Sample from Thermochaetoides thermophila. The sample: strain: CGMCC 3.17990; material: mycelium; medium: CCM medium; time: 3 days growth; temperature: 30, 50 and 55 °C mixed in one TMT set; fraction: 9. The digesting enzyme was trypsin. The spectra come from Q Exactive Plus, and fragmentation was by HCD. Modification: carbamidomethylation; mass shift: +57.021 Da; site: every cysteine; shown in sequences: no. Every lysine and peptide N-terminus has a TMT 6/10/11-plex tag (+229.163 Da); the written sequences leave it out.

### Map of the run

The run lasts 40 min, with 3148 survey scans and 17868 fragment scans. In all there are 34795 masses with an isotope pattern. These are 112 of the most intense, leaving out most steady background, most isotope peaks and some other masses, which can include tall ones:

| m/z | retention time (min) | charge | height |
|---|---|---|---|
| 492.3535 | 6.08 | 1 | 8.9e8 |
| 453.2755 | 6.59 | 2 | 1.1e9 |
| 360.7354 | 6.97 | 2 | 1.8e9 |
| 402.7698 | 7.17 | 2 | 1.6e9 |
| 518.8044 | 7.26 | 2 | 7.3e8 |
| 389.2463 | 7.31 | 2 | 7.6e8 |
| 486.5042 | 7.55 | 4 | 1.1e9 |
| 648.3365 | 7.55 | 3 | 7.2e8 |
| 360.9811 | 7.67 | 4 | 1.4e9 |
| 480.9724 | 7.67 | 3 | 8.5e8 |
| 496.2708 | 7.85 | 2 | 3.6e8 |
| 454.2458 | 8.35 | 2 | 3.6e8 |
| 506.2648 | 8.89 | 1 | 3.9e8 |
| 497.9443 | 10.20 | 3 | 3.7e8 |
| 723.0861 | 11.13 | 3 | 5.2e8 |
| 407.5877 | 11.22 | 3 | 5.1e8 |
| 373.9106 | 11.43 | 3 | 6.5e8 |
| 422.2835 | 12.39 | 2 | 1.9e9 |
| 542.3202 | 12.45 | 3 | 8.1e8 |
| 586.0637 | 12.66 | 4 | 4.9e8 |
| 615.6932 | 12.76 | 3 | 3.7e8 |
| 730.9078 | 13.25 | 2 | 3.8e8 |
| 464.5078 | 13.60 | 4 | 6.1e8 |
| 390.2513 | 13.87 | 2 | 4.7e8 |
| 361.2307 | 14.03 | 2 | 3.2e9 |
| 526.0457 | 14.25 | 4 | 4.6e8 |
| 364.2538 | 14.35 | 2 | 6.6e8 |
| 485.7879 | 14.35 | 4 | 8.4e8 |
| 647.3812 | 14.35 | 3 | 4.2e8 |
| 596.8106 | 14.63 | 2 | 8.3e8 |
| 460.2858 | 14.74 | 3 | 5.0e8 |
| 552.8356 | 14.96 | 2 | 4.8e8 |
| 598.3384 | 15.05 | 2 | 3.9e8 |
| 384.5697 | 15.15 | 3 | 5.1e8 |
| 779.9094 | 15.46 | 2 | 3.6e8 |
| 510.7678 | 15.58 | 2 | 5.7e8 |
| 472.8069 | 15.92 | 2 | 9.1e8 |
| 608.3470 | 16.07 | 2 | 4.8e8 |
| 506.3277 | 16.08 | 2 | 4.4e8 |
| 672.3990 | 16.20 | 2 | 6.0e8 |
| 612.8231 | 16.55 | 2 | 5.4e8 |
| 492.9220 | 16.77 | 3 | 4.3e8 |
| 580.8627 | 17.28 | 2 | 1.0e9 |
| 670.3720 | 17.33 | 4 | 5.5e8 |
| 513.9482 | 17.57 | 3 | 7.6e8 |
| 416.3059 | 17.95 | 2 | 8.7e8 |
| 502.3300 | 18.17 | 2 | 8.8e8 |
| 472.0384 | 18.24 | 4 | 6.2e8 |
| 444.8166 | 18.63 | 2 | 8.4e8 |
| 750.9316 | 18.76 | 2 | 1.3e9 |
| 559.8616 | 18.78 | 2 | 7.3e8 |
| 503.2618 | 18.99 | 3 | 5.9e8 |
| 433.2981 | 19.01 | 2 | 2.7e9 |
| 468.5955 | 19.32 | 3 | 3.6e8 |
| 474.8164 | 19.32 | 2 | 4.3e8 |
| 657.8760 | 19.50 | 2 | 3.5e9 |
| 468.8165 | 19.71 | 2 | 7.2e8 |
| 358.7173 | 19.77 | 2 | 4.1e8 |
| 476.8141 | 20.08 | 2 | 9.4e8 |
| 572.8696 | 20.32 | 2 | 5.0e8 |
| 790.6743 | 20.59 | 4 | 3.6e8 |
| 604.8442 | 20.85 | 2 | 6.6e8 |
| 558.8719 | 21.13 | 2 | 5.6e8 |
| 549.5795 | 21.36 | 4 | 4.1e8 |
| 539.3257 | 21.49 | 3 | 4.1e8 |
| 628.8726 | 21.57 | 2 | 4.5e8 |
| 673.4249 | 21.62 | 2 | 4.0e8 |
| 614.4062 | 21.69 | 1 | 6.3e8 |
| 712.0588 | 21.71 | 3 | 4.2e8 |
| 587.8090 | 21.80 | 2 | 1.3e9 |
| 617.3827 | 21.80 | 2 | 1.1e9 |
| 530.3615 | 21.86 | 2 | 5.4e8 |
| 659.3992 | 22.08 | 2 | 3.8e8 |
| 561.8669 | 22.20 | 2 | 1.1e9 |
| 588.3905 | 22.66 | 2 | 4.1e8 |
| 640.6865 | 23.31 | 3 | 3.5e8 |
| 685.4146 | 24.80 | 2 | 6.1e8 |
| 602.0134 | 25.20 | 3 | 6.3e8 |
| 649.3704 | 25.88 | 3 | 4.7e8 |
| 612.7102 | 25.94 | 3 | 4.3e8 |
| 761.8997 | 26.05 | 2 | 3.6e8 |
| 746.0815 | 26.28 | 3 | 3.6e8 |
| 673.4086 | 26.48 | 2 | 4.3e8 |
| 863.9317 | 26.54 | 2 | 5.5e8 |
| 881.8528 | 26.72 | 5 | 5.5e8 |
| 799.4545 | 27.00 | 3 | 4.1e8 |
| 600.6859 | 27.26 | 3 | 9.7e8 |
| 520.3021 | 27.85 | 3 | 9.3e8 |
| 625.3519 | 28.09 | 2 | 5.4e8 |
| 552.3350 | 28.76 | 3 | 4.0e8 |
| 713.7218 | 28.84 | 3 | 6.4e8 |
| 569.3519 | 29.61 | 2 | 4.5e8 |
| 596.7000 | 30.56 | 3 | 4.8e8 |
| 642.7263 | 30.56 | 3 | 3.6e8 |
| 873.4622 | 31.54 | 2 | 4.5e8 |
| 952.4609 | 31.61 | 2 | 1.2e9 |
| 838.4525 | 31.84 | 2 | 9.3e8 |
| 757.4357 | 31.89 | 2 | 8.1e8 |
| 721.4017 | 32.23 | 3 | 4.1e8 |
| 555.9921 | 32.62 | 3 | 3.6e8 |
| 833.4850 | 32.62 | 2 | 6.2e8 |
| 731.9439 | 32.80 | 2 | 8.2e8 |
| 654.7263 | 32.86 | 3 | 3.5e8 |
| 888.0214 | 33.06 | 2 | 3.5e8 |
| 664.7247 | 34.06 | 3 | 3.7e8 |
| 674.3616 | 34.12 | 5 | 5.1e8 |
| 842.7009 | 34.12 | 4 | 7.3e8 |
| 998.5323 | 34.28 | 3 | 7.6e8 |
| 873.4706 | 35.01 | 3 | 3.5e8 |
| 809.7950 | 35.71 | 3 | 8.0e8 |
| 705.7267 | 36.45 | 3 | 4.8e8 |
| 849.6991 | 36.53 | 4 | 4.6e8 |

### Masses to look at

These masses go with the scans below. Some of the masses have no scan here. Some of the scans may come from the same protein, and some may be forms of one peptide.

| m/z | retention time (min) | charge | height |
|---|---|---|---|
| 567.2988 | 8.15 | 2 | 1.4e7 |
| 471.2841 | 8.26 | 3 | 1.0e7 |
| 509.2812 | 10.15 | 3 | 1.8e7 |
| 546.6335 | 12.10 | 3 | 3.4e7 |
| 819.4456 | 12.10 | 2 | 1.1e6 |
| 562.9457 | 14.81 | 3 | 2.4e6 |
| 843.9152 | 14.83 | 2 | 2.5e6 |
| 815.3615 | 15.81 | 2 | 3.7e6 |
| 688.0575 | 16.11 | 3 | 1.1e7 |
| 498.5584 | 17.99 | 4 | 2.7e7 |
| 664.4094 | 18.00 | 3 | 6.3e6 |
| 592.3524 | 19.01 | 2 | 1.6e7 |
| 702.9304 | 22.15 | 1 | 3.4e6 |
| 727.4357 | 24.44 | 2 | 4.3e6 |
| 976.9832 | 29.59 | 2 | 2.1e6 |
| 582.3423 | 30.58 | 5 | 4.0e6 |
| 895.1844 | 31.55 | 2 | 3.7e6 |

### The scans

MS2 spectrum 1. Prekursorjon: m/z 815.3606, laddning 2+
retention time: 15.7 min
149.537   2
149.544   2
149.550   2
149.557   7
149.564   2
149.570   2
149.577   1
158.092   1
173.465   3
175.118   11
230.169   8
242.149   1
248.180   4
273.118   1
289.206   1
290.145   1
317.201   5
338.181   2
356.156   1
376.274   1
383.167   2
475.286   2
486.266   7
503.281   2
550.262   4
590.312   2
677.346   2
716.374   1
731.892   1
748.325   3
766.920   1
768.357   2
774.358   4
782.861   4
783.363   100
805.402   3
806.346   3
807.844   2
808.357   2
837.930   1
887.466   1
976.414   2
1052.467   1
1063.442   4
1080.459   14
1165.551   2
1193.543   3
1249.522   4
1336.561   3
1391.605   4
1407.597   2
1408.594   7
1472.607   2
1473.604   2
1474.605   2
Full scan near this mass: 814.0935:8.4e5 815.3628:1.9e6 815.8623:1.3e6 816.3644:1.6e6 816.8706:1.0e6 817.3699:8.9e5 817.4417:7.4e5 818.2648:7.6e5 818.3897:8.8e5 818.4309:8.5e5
Top candidate: SWSSQCDLM[Oxidation]DR, probability 99%
Annotation: 175.118 [y1] | 290.145 [y2] | 550.262 [y4] | 317.201 [b1] | 503.281 [b2] | 590.312 [b3] | 677.346 [b4] | 805.402 [b5] | 1080.459 [b7] | 1193.543 [b8] | 158.092 [y1-NH3] | 273.118 [y2-NH3] | 486.266 [y4-CH4SO] | 976.414 [y8-CH4SO] | 1249.522 [y10-CH4SO] | 1063.442 [b7-NH3] | 1391.605 [b10-CH4SO] | 289.206 [a1] | 475.286 [a2] | 1052.467 [a7] | 1165.551 [a8] | 783.363 [p-CH4SO^2] | 230.169 [cleaved tag]

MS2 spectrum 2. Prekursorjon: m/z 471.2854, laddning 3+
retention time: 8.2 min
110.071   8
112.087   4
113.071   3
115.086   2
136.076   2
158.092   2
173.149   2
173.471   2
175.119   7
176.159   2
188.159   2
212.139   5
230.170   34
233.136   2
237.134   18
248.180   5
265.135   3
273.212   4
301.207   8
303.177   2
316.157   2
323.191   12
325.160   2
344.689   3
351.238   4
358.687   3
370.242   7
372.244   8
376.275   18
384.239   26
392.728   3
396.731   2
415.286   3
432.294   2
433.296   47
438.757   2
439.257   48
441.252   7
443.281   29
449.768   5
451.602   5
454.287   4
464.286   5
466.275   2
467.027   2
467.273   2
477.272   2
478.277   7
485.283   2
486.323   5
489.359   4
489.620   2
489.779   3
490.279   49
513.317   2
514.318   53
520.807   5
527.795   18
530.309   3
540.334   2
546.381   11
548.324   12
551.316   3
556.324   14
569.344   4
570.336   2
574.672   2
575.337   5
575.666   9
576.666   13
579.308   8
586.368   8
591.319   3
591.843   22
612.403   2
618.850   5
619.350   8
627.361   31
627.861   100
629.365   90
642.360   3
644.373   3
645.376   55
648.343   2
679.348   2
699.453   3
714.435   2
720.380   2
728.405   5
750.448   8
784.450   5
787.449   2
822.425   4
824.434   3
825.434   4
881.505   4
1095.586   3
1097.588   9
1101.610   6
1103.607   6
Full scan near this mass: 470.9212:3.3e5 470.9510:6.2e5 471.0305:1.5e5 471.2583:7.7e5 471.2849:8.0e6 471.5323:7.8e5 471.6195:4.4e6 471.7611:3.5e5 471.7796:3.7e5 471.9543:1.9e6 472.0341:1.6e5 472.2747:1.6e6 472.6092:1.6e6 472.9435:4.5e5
Top candidate: AAAAPRPDGK, probability 99%
Annotation: 376.275 [y1] | 433.296 [y2] | 548.324 [y3] | 645.376 [y4] | 323.191 [y4^2] | 449.768 [y6^2] | 485.283 [y7^2] | 520.807 [y8^2] | 556.324 [y9^2] | 301.207 [b1] | 372.244 [b2] | 443.281 [b3] | 514.318 [b4] | 384.239 [b6^2] | 490.279 [b8^2] | 530.309 [y3-H2O] | 627.361 [y4-H2O] | 784.450 [y5-NH3] | 392.728 [y5-NH3^2] | 881.505 [y6-NH3] | 441.252 [y6-NH3^2] | 750.448 [b6-NH3] | 273.212 [a1] | 415.286 [a3] | 486.323 [a4] | 112.087 [R-NH3 immonium] | 230.170 [cleaved tag]

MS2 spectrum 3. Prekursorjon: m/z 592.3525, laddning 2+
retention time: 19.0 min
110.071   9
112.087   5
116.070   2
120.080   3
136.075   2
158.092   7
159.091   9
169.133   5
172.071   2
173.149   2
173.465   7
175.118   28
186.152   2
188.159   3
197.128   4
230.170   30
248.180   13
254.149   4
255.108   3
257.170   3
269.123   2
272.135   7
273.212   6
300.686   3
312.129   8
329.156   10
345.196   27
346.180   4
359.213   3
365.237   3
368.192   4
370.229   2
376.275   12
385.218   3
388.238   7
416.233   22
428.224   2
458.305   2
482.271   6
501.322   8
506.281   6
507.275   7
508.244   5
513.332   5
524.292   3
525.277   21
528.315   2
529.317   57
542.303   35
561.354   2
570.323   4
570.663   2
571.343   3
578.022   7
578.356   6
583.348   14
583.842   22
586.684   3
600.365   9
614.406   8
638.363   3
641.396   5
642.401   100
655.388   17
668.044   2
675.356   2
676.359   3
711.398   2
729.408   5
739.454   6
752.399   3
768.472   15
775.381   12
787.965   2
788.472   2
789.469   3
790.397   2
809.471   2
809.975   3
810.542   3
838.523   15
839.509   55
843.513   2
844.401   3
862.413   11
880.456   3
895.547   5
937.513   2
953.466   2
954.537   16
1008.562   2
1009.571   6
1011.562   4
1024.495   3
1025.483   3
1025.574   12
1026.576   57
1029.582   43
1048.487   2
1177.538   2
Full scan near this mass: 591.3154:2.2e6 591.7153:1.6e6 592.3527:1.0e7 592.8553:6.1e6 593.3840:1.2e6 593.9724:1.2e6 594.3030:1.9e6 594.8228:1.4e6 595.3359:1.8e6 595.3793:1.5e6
Top candidate: DALLPVGNR, probability 99%
Annotation: 175.118 [y1] | 346.180 [y3] | 542.303 [y5] | 655.388 [y6] | 768.472 [y7] | 839.509 [y8] | 345.196 [b1] | 416.233 [b2] | 529.317 [b3] | 642.401 [b4] | 739.454 [b5] | 838.523 [b6] | 895.547 [b7] | 158.092 [y1-NH3] | 272.135 [y2-NH3] | 329.156 [y3-NH3] | 428.224 [y4-NH3] | 525.277 [y5-NH3] | 638.363 [y6-NH3] | 388.238 [a2] | 501.322 [a3] | 614.406 [a4] | 583.348 [p-H2O^2] | 583.842 [p-NH3^2] | 169.133 [internal-PV-CO] | 172.071 [internal-GN] | 197.128 [internal-PV] | 254.149 [internal-PVG] | 368.192 [internal-PVGN] | 112.087 [R-NH3 immonium] | 230.170 [cleaved tag]

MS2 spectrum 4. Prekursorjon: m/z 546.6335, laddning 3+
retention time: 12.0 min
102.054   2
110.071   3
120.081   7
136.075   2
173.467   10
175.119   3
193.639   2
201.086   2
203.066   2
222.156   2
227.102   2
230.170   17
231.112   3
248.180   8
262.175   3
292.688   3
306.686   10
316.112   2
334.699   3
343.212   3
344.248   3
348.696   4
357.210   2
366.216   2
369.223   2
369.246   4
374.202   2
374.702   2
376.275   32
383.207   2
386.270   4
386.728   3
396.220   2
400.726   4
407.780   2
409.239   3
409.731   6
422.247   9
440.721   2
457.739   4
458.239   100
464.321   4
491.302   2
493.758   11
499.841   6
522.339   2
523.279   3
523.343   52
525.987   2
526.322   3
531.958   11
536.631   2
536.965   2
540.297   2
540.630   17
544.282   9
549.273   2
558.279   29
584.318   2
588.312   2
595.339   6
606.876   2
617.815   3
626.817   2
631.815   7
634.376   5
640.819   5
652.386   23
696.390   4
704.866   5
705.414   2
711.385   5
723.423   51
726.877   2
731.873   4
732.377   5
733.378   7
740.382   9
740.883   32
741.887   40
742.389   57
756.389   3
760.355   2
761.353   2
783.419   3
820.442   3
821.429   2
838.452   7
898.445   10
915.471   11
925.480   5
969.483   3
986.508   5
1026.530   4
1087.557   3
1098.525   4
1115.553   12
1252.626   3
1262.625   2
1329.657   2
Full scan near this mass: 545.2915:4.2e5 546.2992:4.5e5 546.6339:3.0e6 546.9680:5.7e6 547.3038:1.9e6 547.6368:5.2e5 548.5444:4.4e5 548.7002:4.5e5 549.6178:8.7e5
Top candidate: RPETSDAEFK, probability 99%
Annotation: 376.275 [y1] | 523.343 [y2] | 262.175 [y2^2] | 652.386 [y3] | 723.423 [y4] | 838.452 [y5] | 925.480 [y6] | 1026.530 [y7] | 1252.626 [y9] | 626.817 [y9^2] | 386.270 [b1] | 193.639 [b1^2] | 306.686 [b3^2] | 357.210 [b4^2] | 400.726 [b5^2] | 915.471 [b6] | 458.239 [b6^2] | 986.508 [b7] | 493.758 [b7^2] | 1115.553 [b8] | 558.279 [b8^2] | 1262.625 [b9] | 631.815 [b9^2] | 634.376 [y3-H2O] | 705.414 [y4-H2O] | 820.442 [y5-H2O] | 821.429 [y5-NH3] | 617.815 [y9-H2O^2] | 595.339 [b3-NH3] | 696.390 [b4-NH3] | 348.696 [b4-NH3^2] | 783.419 [b5-NH3] | 898.445 [b6-NH3] | 969.483 [b7-NH3] | 1098.525 [b8-NH3] | 549.273 [b8-H2O^2] | 1087.557 [a8] | 540.630 [p-H2O^3] | 201.086 [internal-AE] | 203.066 [internal-SD] | 227.102 [internal-PE] | 316.112 [internal-DAE] | 102.054 [E immonium] | 120.081 [F immonium] | 230.170 [cleaved tag]

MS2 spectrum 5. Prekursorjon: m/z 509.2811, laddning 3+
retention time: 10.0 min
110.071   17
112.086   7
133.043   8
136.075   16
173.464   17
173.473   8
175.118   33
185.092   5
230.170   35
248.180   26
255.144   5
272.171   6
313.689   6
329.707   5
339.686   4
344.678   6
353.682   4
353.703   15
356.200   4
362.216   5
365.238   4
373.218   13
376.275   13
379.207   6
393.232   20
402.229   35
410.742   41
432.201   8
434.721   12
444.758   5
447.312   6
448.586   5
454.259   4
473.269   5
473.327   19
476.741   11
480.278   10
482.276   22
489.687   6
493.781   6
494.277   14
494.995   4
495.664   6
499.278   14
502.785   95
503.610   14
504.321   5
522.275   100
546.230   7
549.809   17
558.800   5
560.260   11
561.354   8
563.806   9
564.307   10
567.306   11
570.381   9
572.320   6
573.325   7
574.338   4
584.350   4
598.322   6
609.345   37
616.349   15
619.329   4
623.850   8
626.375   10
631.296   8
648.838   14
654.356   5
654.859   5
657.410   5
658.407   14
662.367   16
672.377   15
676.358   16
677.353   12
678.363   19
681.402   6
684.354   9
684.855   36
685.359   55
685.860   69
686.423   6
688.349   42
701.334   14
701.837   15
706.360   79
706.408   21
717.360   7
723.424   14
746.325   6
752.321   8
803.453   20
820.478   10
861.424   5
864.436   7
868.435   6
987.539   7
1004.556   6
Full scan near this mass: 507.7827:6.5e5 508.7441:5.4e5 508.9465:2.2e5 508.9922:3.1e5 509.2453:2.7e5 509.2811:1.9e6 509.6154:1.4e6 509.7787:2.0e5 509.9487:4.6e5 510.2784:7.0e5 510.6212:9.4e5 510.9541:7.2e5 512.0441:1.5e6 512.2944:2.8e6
Top candidate: YEPSPPPRPTR, probability 98%
Annotation: 175.118 [y1] | 373.218 [y3] | 626.375 [y5] | 313.689 [y5^2] | 723.424 [y6] | 362.216 [y6^2] | 820.478 [y7] | 410.742 [y7^2] | 454.259 [y8^2] | 1004.556 [y9] | 502.785 [y9^2] | 567.306 [y10^2] | 393.232 [b1] | 522.275 [b2] | 619.329 [b3] | 706.360 [b4] | 676.358 [b10^2] | 609.345 [y5-NH3] | 353.703 [y6-NH3^2] | 803.453 [y7-NH3] | 402.229 [y7-NH3^2] | 987.539 [y9-NH3] | 493.781 [y9-H2O^2] | 688.349 [b4-H2O] | 365.238 [a1] | 494.277 [a2] | 678.363 [a4] | 503.610 [p-NH3^3] | 185.092 [internal-PS] | 112.086 [R-NH3 immonium] | 136.075 [Y immonium] | 230.170 [cleaved tag]

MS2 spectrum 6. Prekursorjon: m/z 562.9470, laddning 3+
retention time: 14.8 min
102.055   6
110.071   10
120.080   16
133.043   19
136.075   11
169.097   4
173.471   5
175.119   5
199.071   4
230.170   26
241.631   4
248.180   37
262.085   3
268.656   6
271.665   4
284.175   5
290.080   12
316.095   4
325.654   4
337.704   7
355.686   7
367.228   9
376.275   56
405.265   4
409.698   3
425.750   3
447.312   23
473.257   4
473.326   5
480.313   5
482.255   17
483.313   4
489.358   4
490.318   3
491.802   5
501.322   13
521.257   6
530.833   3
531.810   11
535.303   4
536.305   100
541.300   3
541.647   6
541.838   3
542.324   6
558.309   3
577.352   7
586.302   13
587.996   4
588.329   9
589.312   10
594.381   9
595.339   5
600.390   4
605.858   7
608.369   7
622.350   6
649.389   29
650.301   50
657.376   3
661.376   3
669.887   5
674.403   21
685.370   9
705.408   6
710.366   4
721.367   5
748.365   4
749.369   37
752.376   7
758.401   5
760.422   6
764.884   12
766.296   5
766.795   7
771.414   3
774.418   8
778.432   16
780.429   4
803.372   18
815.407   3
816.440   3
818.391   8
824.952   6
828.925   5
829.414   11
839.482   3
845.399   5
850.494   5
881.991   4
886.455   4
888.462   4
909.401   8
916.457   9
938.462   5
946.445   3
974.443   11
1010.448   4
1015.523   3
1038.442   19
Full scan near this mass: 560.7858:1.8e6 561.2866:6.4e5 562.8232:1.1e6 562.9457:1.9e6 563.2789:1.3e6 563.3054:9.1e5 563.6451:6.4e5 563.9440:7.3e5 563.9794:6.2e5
Top candidate: M[Oxidation]SGEVCEICK, probability 99%
Annotation: 376.275 [y1] | 536.305 [y2] | 268.656 [y2^2] | 649.389 [y3] | 778.432 [y4] | 938.462 [y5] | 521.257 [b3] | 650.301 [b4] | 749.369 [b5] | 909.401 [b6] | 1038.442 [b7] | 760.422 [y4-H2O] | 586.302 [b4-CH4SO] | 685.370 [b5-CH4SO] | 845.399 [b6-CH4SO] | 974.443 [b7-CH4SO] | 1010.448 [a7] | 102.055 [E immonium] | 133.043 [C(cam) immonium] | 230.170 [cleaved tag]
Probably co-isolated: DQSQDLVPSNK/3 at m/z 563.64, with 473.257 [b2] | 490.318 [y2] | 577.352 [y3] | 674.403 [y4] | 803.372 [b5] | 916.457 [b6] | 1015.523 [b7]

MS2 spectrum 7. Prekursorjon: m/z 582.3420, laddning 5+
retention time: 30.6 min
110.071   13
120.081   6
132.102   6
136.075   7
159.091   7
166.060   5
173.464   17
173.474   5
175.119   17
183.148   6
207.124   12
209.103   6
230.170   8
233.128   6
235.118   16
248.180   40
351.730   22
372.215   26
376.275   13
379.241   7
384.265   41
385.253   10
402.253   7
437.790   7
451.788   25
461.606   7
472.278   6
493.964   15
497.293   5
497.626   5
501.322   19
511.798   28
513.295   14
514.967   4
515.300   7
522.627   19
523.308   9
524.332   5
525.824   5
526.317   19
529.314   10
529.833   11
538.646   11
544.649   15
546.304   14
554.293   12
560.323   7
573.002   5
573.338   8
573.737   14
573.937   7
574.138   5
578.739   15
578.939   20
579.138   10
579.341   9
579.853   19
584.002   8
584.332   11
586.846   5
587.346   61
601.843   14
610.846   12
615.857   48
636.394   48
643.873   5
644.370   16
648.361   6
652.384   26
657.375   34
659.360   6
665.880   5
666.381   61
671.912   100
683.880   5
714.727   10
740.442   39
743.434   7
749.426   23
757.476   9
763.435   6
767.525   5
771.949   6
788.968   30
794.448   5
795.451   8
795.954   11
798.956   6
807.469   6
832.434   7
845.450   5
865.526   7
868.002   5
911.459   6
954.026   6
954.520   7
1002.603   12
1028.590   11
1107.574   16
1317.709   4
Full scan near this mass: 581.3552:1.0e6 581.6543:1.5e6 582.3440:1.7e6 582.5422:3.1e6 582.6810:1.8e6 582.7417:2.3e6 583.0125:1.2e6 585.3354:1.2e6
Top candidate: KDTVVGDGTPHALIYDLLRPLR, probability 99%
Annotation: 175.119 [y1] | 385.253 [y3] | 767.525 [y6] | 384.265 [y6^2] | 523.308 [y8^2] | 579.853 [y9^2] | 636.394 [y10^2] | 671.912 [y11^2] | 740.442 [y12^2] | 493.964 [y12^3] | 788.968 [y13^2] | 526.317 [y13^3] | 868.002 [y15^2] | 954.026 [y17^2] | 351.730 [b2^2] | 402.253 [b3^2] | 451.788 [b4^2] | 501.322 [b5^2] | 529.833 [b6^2] | 587.346 [b7^2] | 615.857 [b8^2] | 666.381 [b9^2] | 522.627 [b11^3] | 546.304 [b12^3] | 584.002 [b13^3] | 524.332 [y4-NH3] | 865.526 [y7-NH3] | 1028.590 [y8-NH3] | 657.375 [b9-H2O^2] | 578.739 [p-H2O^5] | 578.939 [p-NH3^5] | 207.124 [internal-PH-CO] | 209.103 [internal-HA] | 235.118 [internal-PH] | 110.071 [H immonium] | 136.075 [Y immonium] | 230.170 [cleaved tag] | 579.138 [p-NH3^5 M+1] | 579.341 [p-NH3^5 M+2] | 584.332 [b13^3 M+1] | 954.520 [y17^2 M+1]

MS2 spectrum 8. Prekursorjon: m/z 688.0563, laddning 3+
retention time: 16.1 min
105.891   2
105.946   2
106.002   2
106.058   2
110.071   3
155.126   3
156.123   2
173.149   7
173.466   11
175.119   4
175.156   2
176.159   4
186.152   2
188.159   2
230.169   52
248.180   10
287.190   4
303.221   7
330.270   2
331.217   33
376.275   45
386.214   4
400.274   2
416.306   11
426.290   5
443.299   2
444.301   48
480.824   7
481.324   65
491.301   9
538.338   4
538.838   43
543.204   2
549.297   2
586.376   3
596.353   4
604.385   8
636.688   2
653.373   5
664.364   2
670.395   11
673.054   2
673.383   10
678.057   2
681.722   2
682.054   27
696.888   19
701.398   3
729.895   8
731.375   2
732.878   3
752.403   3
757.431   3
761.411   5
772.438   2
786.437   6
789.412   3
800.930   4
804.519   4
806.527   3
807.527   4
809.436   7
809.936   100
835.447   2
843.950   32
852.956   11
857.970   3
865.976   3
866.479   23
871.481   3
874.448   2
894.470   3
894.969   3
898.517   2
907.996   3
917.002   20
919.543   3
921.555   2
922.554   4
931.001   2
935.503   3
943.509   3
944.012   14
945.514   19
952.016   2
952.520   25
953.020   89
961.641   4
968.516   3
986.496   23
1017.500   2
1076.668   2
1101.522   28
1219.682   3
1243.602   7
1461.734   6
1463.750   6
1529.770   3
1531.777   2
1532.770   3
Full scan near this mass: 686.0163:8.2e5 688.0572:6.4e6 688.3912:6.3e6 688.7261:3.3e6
Top candidate: TLPESNDDKLDK, probability 99%
Annotation: 376.275 [y1] | 491.301 [y2] | 604.385 [y3] | 961.641 [y4] | 481.324 [y4^2] | 1076.668 [y5] | 538.838 [y5^2] | 596.353 [y6^2] | 653.373 [y7^2] | 696.888 [y8^2] | 761.411 [y9^2] | 809.936 [y10^2] | 866.479 [y11^2] | 331.217 [b1] | 444.301 [b2] | 670.395 [b4] | 757.431 [b5] | 986.496 [b7] | 1101.522 [b8] | 729.895 [b9^2] | 786.437 [b10^2] | 843.950 [b11^2] | 586.376 [y3-H2O] | 752.403 [y9-H2O^2] | 800.930 [y10-H2O^2] | 857.970 [y11-NH3^2] | 426.290 [b2-H2O] | 303.221 [a1] | 416.306 [a2] | 682.054 [p-H2O^3] | 543.204 [internal-PESND] | 701.398 [internal-DDKL] | 230.169 [cleaved tag]

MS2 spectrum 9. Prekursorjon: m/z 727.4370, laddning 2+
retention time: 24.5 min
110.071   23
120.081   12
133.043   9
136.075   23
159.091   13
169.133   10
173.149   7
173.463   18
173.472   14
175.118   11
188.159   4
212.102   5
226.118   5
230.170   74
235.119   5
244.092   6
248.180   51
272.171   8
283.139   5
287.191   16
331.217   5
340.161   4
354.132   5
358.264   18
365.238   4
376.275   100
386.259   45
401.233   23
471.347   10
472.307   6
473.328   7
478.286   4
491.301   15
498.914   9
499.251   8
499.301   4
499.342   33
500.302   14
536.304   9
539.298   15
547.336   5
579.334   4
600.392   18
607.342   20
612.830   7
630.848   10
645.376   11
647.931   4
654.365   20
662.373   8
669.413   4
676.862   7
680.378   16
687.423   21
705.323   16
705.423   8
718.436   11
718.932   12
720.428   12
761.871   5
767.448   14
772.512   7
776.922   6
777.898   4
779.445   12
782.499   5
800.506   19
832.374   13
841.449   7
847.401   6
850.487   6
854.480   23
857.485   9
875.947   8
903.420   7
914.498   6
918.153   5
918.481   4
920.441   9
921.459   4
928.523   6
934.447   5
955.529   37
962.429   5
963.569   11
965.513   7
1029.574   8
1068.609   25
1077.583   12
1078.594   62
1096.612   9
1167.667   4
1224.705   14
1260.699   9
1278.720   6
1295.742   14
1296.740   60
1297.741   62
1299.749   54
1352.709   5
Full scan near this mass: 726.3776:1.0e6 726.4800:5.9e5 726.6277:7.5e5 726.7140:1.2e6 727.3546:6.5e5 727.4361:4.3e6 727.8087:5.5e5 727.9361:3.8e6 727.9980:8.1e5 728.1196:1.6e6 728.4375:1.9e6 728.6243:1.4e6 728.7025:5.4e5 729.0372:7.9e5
Top candidate: GVITSLYDK, probability 99%
Annotation: 376.275 [y1] | 491.301 [y2] | 654.365 [y3] | 767.448 [y4] | 854.480 [y5] | 955.529 [y6] | 1068.609 [y7] | 287.191 [b1] | 386.259 [b2] | 499.342 [b3] | 600.392 [b4] | 687.423 [b5] | 800.506 [b6] | 963.569 [b7] | 1078.594 [b8] | 669.413 [b5-H2O] | 782.499 [b6-H2O] | 358.264 [a2] | 471.347 [a3] | 772.512 [a6] | 718.436 [p-H2O^2] | 136.075 [Y immonium] | 230.170 [cleaved tag] | 718.932 [p-H2O^2 M+1]

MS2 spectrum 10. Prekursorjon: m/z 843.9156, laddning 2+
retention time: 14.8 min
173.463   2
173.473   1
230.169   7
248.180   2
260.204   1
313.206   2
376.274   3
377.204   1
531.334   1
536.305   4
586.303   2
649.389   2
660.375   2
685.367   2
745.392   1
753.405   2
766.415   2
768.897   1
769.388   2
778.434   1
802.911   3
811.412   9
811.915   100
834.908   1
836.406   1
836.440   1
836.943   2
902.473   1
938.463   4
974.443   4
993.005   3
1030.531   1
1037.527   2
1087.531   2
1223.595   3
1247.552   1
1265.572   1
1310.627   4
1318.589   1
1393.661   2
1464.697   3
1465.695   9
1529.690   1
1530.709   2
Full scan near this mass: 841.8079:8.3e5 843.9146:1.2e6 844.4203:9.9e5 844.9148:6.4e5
The same neutral mass as scan 6, in a different charge state and at about the same time. The peaks in common include that scan's y1, y2, y3, y4 and y5.
Top candidate: M[Oxidation]SGEVCEICK, probability 90%
Annotation: 376.274 [y1] | 536.305 [y2] | 649.389 [y3] | 778.434 [y4] | 938.463 [y5] | 1037.527 [y6] | 1223.595 [y8] | 1310.627 [y9] | 377.204 [b1] | 586.303 [b4-CH4SO] | 685.367 [b5-CH4SO] | 974.443 [b7-CH4SO] | 1087.531 [b8-CH4SO] | 1247.552 [b9-CH4SO] | 811.915 [p-CH4SO^2] | 834.908 [p-H2O^2] | 230.169 [cleaved tag]

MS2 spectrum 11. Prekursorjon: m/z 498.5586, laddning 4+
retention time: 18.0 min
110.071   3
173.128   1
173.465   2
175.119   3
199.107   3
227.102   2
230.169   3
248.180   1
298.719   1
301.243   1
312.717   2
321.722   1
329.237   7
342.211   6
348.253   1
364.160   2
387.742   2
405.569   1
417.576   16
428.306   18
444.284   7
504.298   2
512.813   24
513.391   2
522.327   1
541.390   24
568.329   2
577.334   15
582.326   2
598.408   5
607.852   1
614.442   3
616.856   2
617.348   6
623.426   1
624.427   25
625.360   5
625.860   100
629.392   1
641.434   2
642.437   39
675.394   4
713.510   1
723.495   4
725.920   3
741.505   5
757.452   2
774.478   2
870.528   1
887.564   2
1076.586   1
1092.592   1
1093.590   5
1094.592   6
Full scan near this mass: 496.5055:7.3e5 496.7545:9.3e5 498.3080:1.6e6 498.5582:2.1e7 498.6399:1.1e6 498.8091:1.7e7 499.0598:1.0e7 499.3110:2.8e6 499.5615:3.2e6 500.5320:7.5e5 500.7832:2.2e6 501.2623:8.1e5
Top candidate: VVLTVPEHLQNKR, probability 99%
Annotation: 175.119 [y1] | 774.478 [y4] | 387.742 [y4^2] | 887.564 [y5] | 444.284 [y5^2] | 512.813 [y6^2] | 342.211 [y6^3] | 577.334 [y7^2] | 625.860 [y8^2] | 417.576 [y8^3] | 675.394 [y9^2] | 725.920 [y10^2] | 329.237 [b1] | 428.306 [b2] | 541.390 [b3] | 642.437 [b4] | 741.505 [b5] | 629.392 [y3-NH3] | 757.452 [y4-NH3] | 870.528 [y5-NH3] | 504.298 [y6-NH3^2] | 568.329 [y7-H2O^2] | 616.856 [y8-H2O^2] | 617.348 [y8-NH3^2] | 624.427 [b4-H2O] | 723.495 [b5-H2O] | 301.243 [a1] | 513.391 [a3] | 614.442 [a4] | 713.510 [a5] | 199.107 [internal-PE-CO] | 227.102 [internal-PE] | 364.160 [internal-PEH] | 110.071 [H immonium] | 230.169 [cleaved tag]

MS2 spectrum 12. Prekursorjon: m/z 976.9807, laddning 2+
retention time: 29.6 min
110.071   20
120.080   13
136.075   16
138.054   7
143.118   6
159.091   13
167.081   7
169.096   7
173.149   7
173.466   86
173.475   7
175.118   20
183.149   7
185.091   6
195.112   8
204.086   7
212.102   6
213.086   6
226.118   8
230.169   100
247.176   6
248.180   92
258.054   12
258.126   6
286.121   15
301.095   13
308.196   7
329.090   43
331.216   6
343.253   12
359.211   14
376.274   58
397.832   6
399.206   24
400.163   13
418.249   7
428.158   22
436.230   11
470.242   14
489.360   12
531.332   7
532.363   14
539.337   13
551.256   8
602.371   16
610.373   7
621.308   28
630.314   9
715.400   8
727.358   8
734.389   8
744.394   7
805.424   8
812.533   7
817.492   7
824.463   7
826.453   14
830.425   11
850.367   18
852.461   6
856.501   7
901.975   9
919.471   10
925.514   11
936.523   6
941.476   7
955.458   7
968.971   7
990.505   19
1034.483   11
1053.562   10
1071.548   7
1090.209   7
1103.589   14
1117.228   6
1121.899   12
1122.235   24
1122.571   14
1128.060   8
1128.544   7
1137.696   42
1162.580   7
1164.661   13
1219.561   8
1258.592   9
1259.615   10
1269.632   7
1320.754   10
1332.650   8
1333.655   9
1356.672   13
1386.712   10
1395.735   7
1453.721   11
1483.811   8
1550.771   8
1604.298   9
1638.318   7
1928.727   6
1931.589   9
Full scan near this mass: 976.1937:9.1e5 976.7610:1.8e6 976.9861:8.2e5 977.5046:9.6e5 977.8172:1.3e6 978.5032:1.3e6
Top candidate: EFDLANALPSDDNFR, probability 90%
Annotation: 175.118 [y1] | 436.230 [y3] | 551.256 [y4] | 850.367 [y7] | 1034.483 [y9] | 1219.561 [y11] | 1332.650 [y12] | 359.211 [b1] | 621.308 [b3] | 734.389 [b4] | 805.424 [b5] | 919.471 [b6] | 990.505 [b7] | 1103.589 [b8] | 331.216 [a1] | 120.080 [F immonium] | 230.169 [cleaved tag] | 1333.655 [y12 M+1]

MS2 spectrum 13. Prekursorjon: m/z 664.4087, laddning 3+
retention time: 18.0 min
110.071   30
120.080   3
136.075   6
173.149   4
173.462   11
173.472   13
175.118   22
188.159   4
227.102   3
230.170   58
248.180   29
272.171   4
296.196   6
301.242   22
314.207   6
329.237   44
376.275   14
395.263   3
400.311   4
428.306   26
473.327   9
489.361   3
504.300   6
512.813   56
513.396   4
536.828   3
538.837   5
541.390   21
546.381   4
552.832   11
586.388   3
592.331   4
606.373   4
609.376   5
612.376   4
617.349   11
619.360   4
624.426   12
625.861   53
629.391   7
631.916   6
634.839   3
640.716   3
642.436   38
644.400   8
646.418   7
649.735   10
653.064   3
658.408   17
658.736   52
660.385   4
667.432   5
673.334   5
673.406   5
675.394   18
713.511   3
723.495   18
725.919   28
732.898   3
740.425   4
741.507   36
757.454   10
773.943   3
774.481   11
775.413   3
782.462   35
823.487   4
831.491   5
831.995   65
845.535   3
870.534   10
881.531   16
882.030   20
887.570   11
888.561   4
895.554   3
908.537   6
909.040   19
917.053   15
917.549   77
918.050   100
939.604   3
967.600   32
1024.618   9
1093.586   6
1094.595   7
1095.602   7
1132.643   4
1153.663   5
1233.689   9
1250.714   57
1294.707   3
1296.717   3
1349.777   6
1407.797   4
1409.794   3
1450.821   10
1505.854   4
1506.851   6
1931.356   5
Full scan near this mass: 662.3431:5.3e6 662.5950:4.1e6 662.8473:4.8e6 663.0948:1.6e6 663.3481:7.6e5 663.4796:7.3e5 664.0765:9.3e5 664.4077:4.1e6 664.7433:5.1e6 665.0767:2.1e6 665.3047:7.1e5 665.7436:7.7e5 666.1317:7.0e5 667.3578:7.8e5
Same neutral mass as scan 11, at another charge and at about the same time. The peaks in common include that scan's b4, b5, y1, y4, y6^2, y8^2, y9^2 and y10^2.
Top candidate: VVLTVPEHLQNKR, probability 99%
Annotation: 175.118 [y1] | 646.418 [y3] | 774.481 [y4] | 1024.618 [y6] | 512.813 [y6^2] | 1153.663 [y7] | 1250.714 [y8] | 625.861 [y8^2] | 1349.777 [y9] | 675.394 [y9^2] | 1450.821 [y10] | 725.919 [y10^2] | 782.462 [y11^2] | 831.995 [y12^2] | 329.237 [b1] | 428.306 [b2] | 541.390 [b3] | 642.436 [b4] | 741.507 [b5] | 967.600 [b7] | 552.832 [b8^2] | 609.376 [b9^2] | 673.406 [b10^2] | 629.391 [y3-NH3] | 757.454 [y4-NH3] | 870.534 [y5-NH3] | 504.300 [y6-NH3^2] | 1233.689 [y8-NH3] | 617.349 [y8-NH3^2] | 773.943 [y11-NH3^2] | 823.487 [y12-NH3^2] | 624.426 [b4-H2O] | 723.495 [b5-H2O] | 301.242 [a1] | 400.311 [a2] | 513.396 [a3] | 713.511 [a5] | 939.604 [a7] | 658.408 [p-H2O^3] | 658.736 [p-NH3^3] | 227.102 [internal-PE] | 296.196 [internal-VLT-H2O] | 314.207 [internal-VLT] | 110.071 [H immonium] | 230.170 [cleaved tag]

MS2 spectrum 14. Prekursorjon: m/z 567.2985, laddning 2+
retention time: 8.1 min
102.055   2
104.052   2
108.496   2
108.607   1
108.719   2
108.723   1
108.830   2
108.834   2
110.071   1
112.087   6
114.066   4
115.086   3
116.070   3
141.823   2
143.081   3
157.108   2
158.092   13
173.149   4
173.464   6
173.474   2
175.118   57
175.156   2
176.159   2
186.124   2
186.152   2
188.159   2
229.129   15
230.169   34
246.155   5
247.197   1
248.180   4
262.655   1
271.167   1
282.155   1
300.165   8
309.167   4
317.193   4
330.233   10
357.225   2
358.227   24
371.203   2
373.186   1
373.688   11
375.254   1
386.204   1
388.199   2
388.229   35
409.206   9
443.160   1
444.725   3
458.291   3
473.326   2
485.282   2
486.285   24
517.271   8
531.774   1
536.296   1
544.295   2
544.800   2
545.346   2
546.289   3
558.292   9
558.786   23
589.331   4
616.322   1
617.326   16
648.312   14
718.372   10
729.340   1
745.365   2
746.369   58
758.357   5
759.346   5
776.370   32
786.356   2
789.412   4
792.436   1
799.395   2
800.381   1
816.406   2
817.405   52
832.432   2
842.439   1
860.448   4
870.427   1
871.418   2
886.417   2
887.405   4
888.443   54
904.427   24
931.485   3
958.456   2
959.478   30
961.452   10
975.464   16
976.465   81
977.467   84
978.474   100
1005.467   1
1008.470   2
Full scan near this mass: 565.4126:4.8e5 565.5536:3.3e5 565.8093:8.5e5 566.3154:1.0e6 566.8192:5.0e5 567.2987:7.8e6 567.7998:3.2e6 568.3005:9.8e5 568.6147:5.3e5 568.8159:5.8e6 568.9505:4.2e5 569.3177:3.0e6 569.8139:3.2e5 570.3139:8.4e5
Top candidate: QQMEAAAR, probability 99%
Annotation: 175.118 [y1] | 246.155 [y2] | 317.193 [y3] | 388.229 [y4] | 517.271 [y5] | 648.312 [y6] | 776.370 [y7] | 358.227 [b1] | 486.285 [b2] | 617.326 [b3] | 746.369 [b4] | 817.405 [b5] | 888.443 [b6] | 959.478 [b7] | 157.108 [y1-H2O] | 158.092 [y1-NH3] | 229.129 [y2-NH3] | 300.165 [y3-NH3] | 371.203 [y4-NH3] | 758.357 [y7-H2O] | 759.346 [y7-NH3] | 729.340 [b4-NH3] | 799.395 [b5-H2O] | 800.381 [b5-NH3] | 870.427 [b6-H2O] | 871.418 [b6-NH3] | 330.233 [a1] | 458.291 [a2] | 589.331 [a3] | 718.372 [a4] | 789.412 [a5] | 860.448 [a6] | 931.485 [a7] | 558.292 [p-H2O^2] | 558.786 [p-NH3^2] | 115.086 [internal-AA-CO] | 143.081 [internal-AA] | 102.055 [E immonium] | 104.052 [M immonium] | 112.087 [R-NH3 immonium] | 230.169 [cleaved tag]

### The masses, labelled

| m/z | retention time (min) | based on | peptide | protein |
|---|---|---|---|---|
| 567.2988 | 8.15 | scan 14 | QQMEAAAR | Putative myosin I binding protein (G0S869) |
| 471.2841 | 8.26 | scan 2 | AAAAPRPDGK | Uncharacterized protein (G0S7X0) |
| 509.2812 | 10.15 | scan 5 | YEPSPPPRPTR | Putative myosin I binding protein (G0S869) |
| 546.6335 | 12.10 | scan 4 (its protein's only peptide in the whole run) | RPETSDAEFK | methionine--tRNA ligase (G0S6M0) (rests on one peptide) |
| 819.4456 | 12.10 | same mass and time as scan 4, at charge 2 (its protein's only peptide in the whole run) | RPETSDAEFK | methionine--tRNA ligase (G0S6M0) (rests on one peptide) |
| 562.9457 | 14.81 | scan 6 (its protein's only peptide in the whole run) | M[Oxidation]SGEVCEICK | Pseudouridine synthase RsuA/RluA-like domain-containing protein (G0S9L9) (rests on one peptide) |
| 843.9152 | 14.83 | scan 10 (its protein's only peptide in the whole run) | M[Oxidation]SGEVCEICK | Pseudouridine synthase RsuA/RluA-like domain-containing protein (G0S9L9) (rests on one peptide) |
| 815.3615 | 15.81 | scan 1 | SWSSQCDLM[Oxidation]DR | Alpha-mannosidase (G0SGP6) |
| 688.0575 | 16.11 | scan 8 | TLPESNDDKLDK | Uncharacterized protein (G0S7X0) |
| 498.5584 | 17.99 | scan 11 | VVLTVPEHLQNKR | Alpha-mannosidase (G0SGP6) |
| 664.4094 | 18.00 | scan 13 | VVLTVPEHLQNKR | Alpha-mannosidase (G0SGP6) |
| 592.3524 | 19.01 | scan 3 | DALLPVGNR | Putative myosin I binding protein (G0S869) |
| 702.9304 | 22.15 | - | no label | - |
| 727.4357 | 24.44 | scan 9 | GVITSLYDK | Alpha-mannosidase (G0SGP6) |
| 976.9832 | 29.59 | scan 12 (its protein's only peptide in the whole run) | EFDLANALPSDDNFR | Uncharacterized protein (G0S9Q0) (rests on one peptide) |
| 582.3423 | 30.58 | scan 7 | KDTVVGDGTPHALIYDLLRPLR | Putative myosin I binding protein (G0S869) |
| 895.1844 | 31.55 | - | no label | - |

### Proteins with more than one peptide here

- Scans 1, 9, 11 and 13: 3 peptides of Alpha-mannosidase (CTHT_0067100, G0SGP6, Chaetomium thermophilum). These scans cover residues 108-120, 311-321 and 732-740 of its 1079 residues.
- Scans 2 and 8: 2 peptides of Uncharacterized protein (CTHT_0037280, G0S7X0, Chaetomium thermophilum). These scans cover residues 37-46 and 357-368 of its 391 residues.
- Scans 3, 5, 7 and 14: 4 peptides of Putative myosin I binding protein (CTHT_0037770, G0S869, Chaetomium thermophilum). These scans cover residues 62-72, 317-324 and 1065-1095 of its 1215 residues.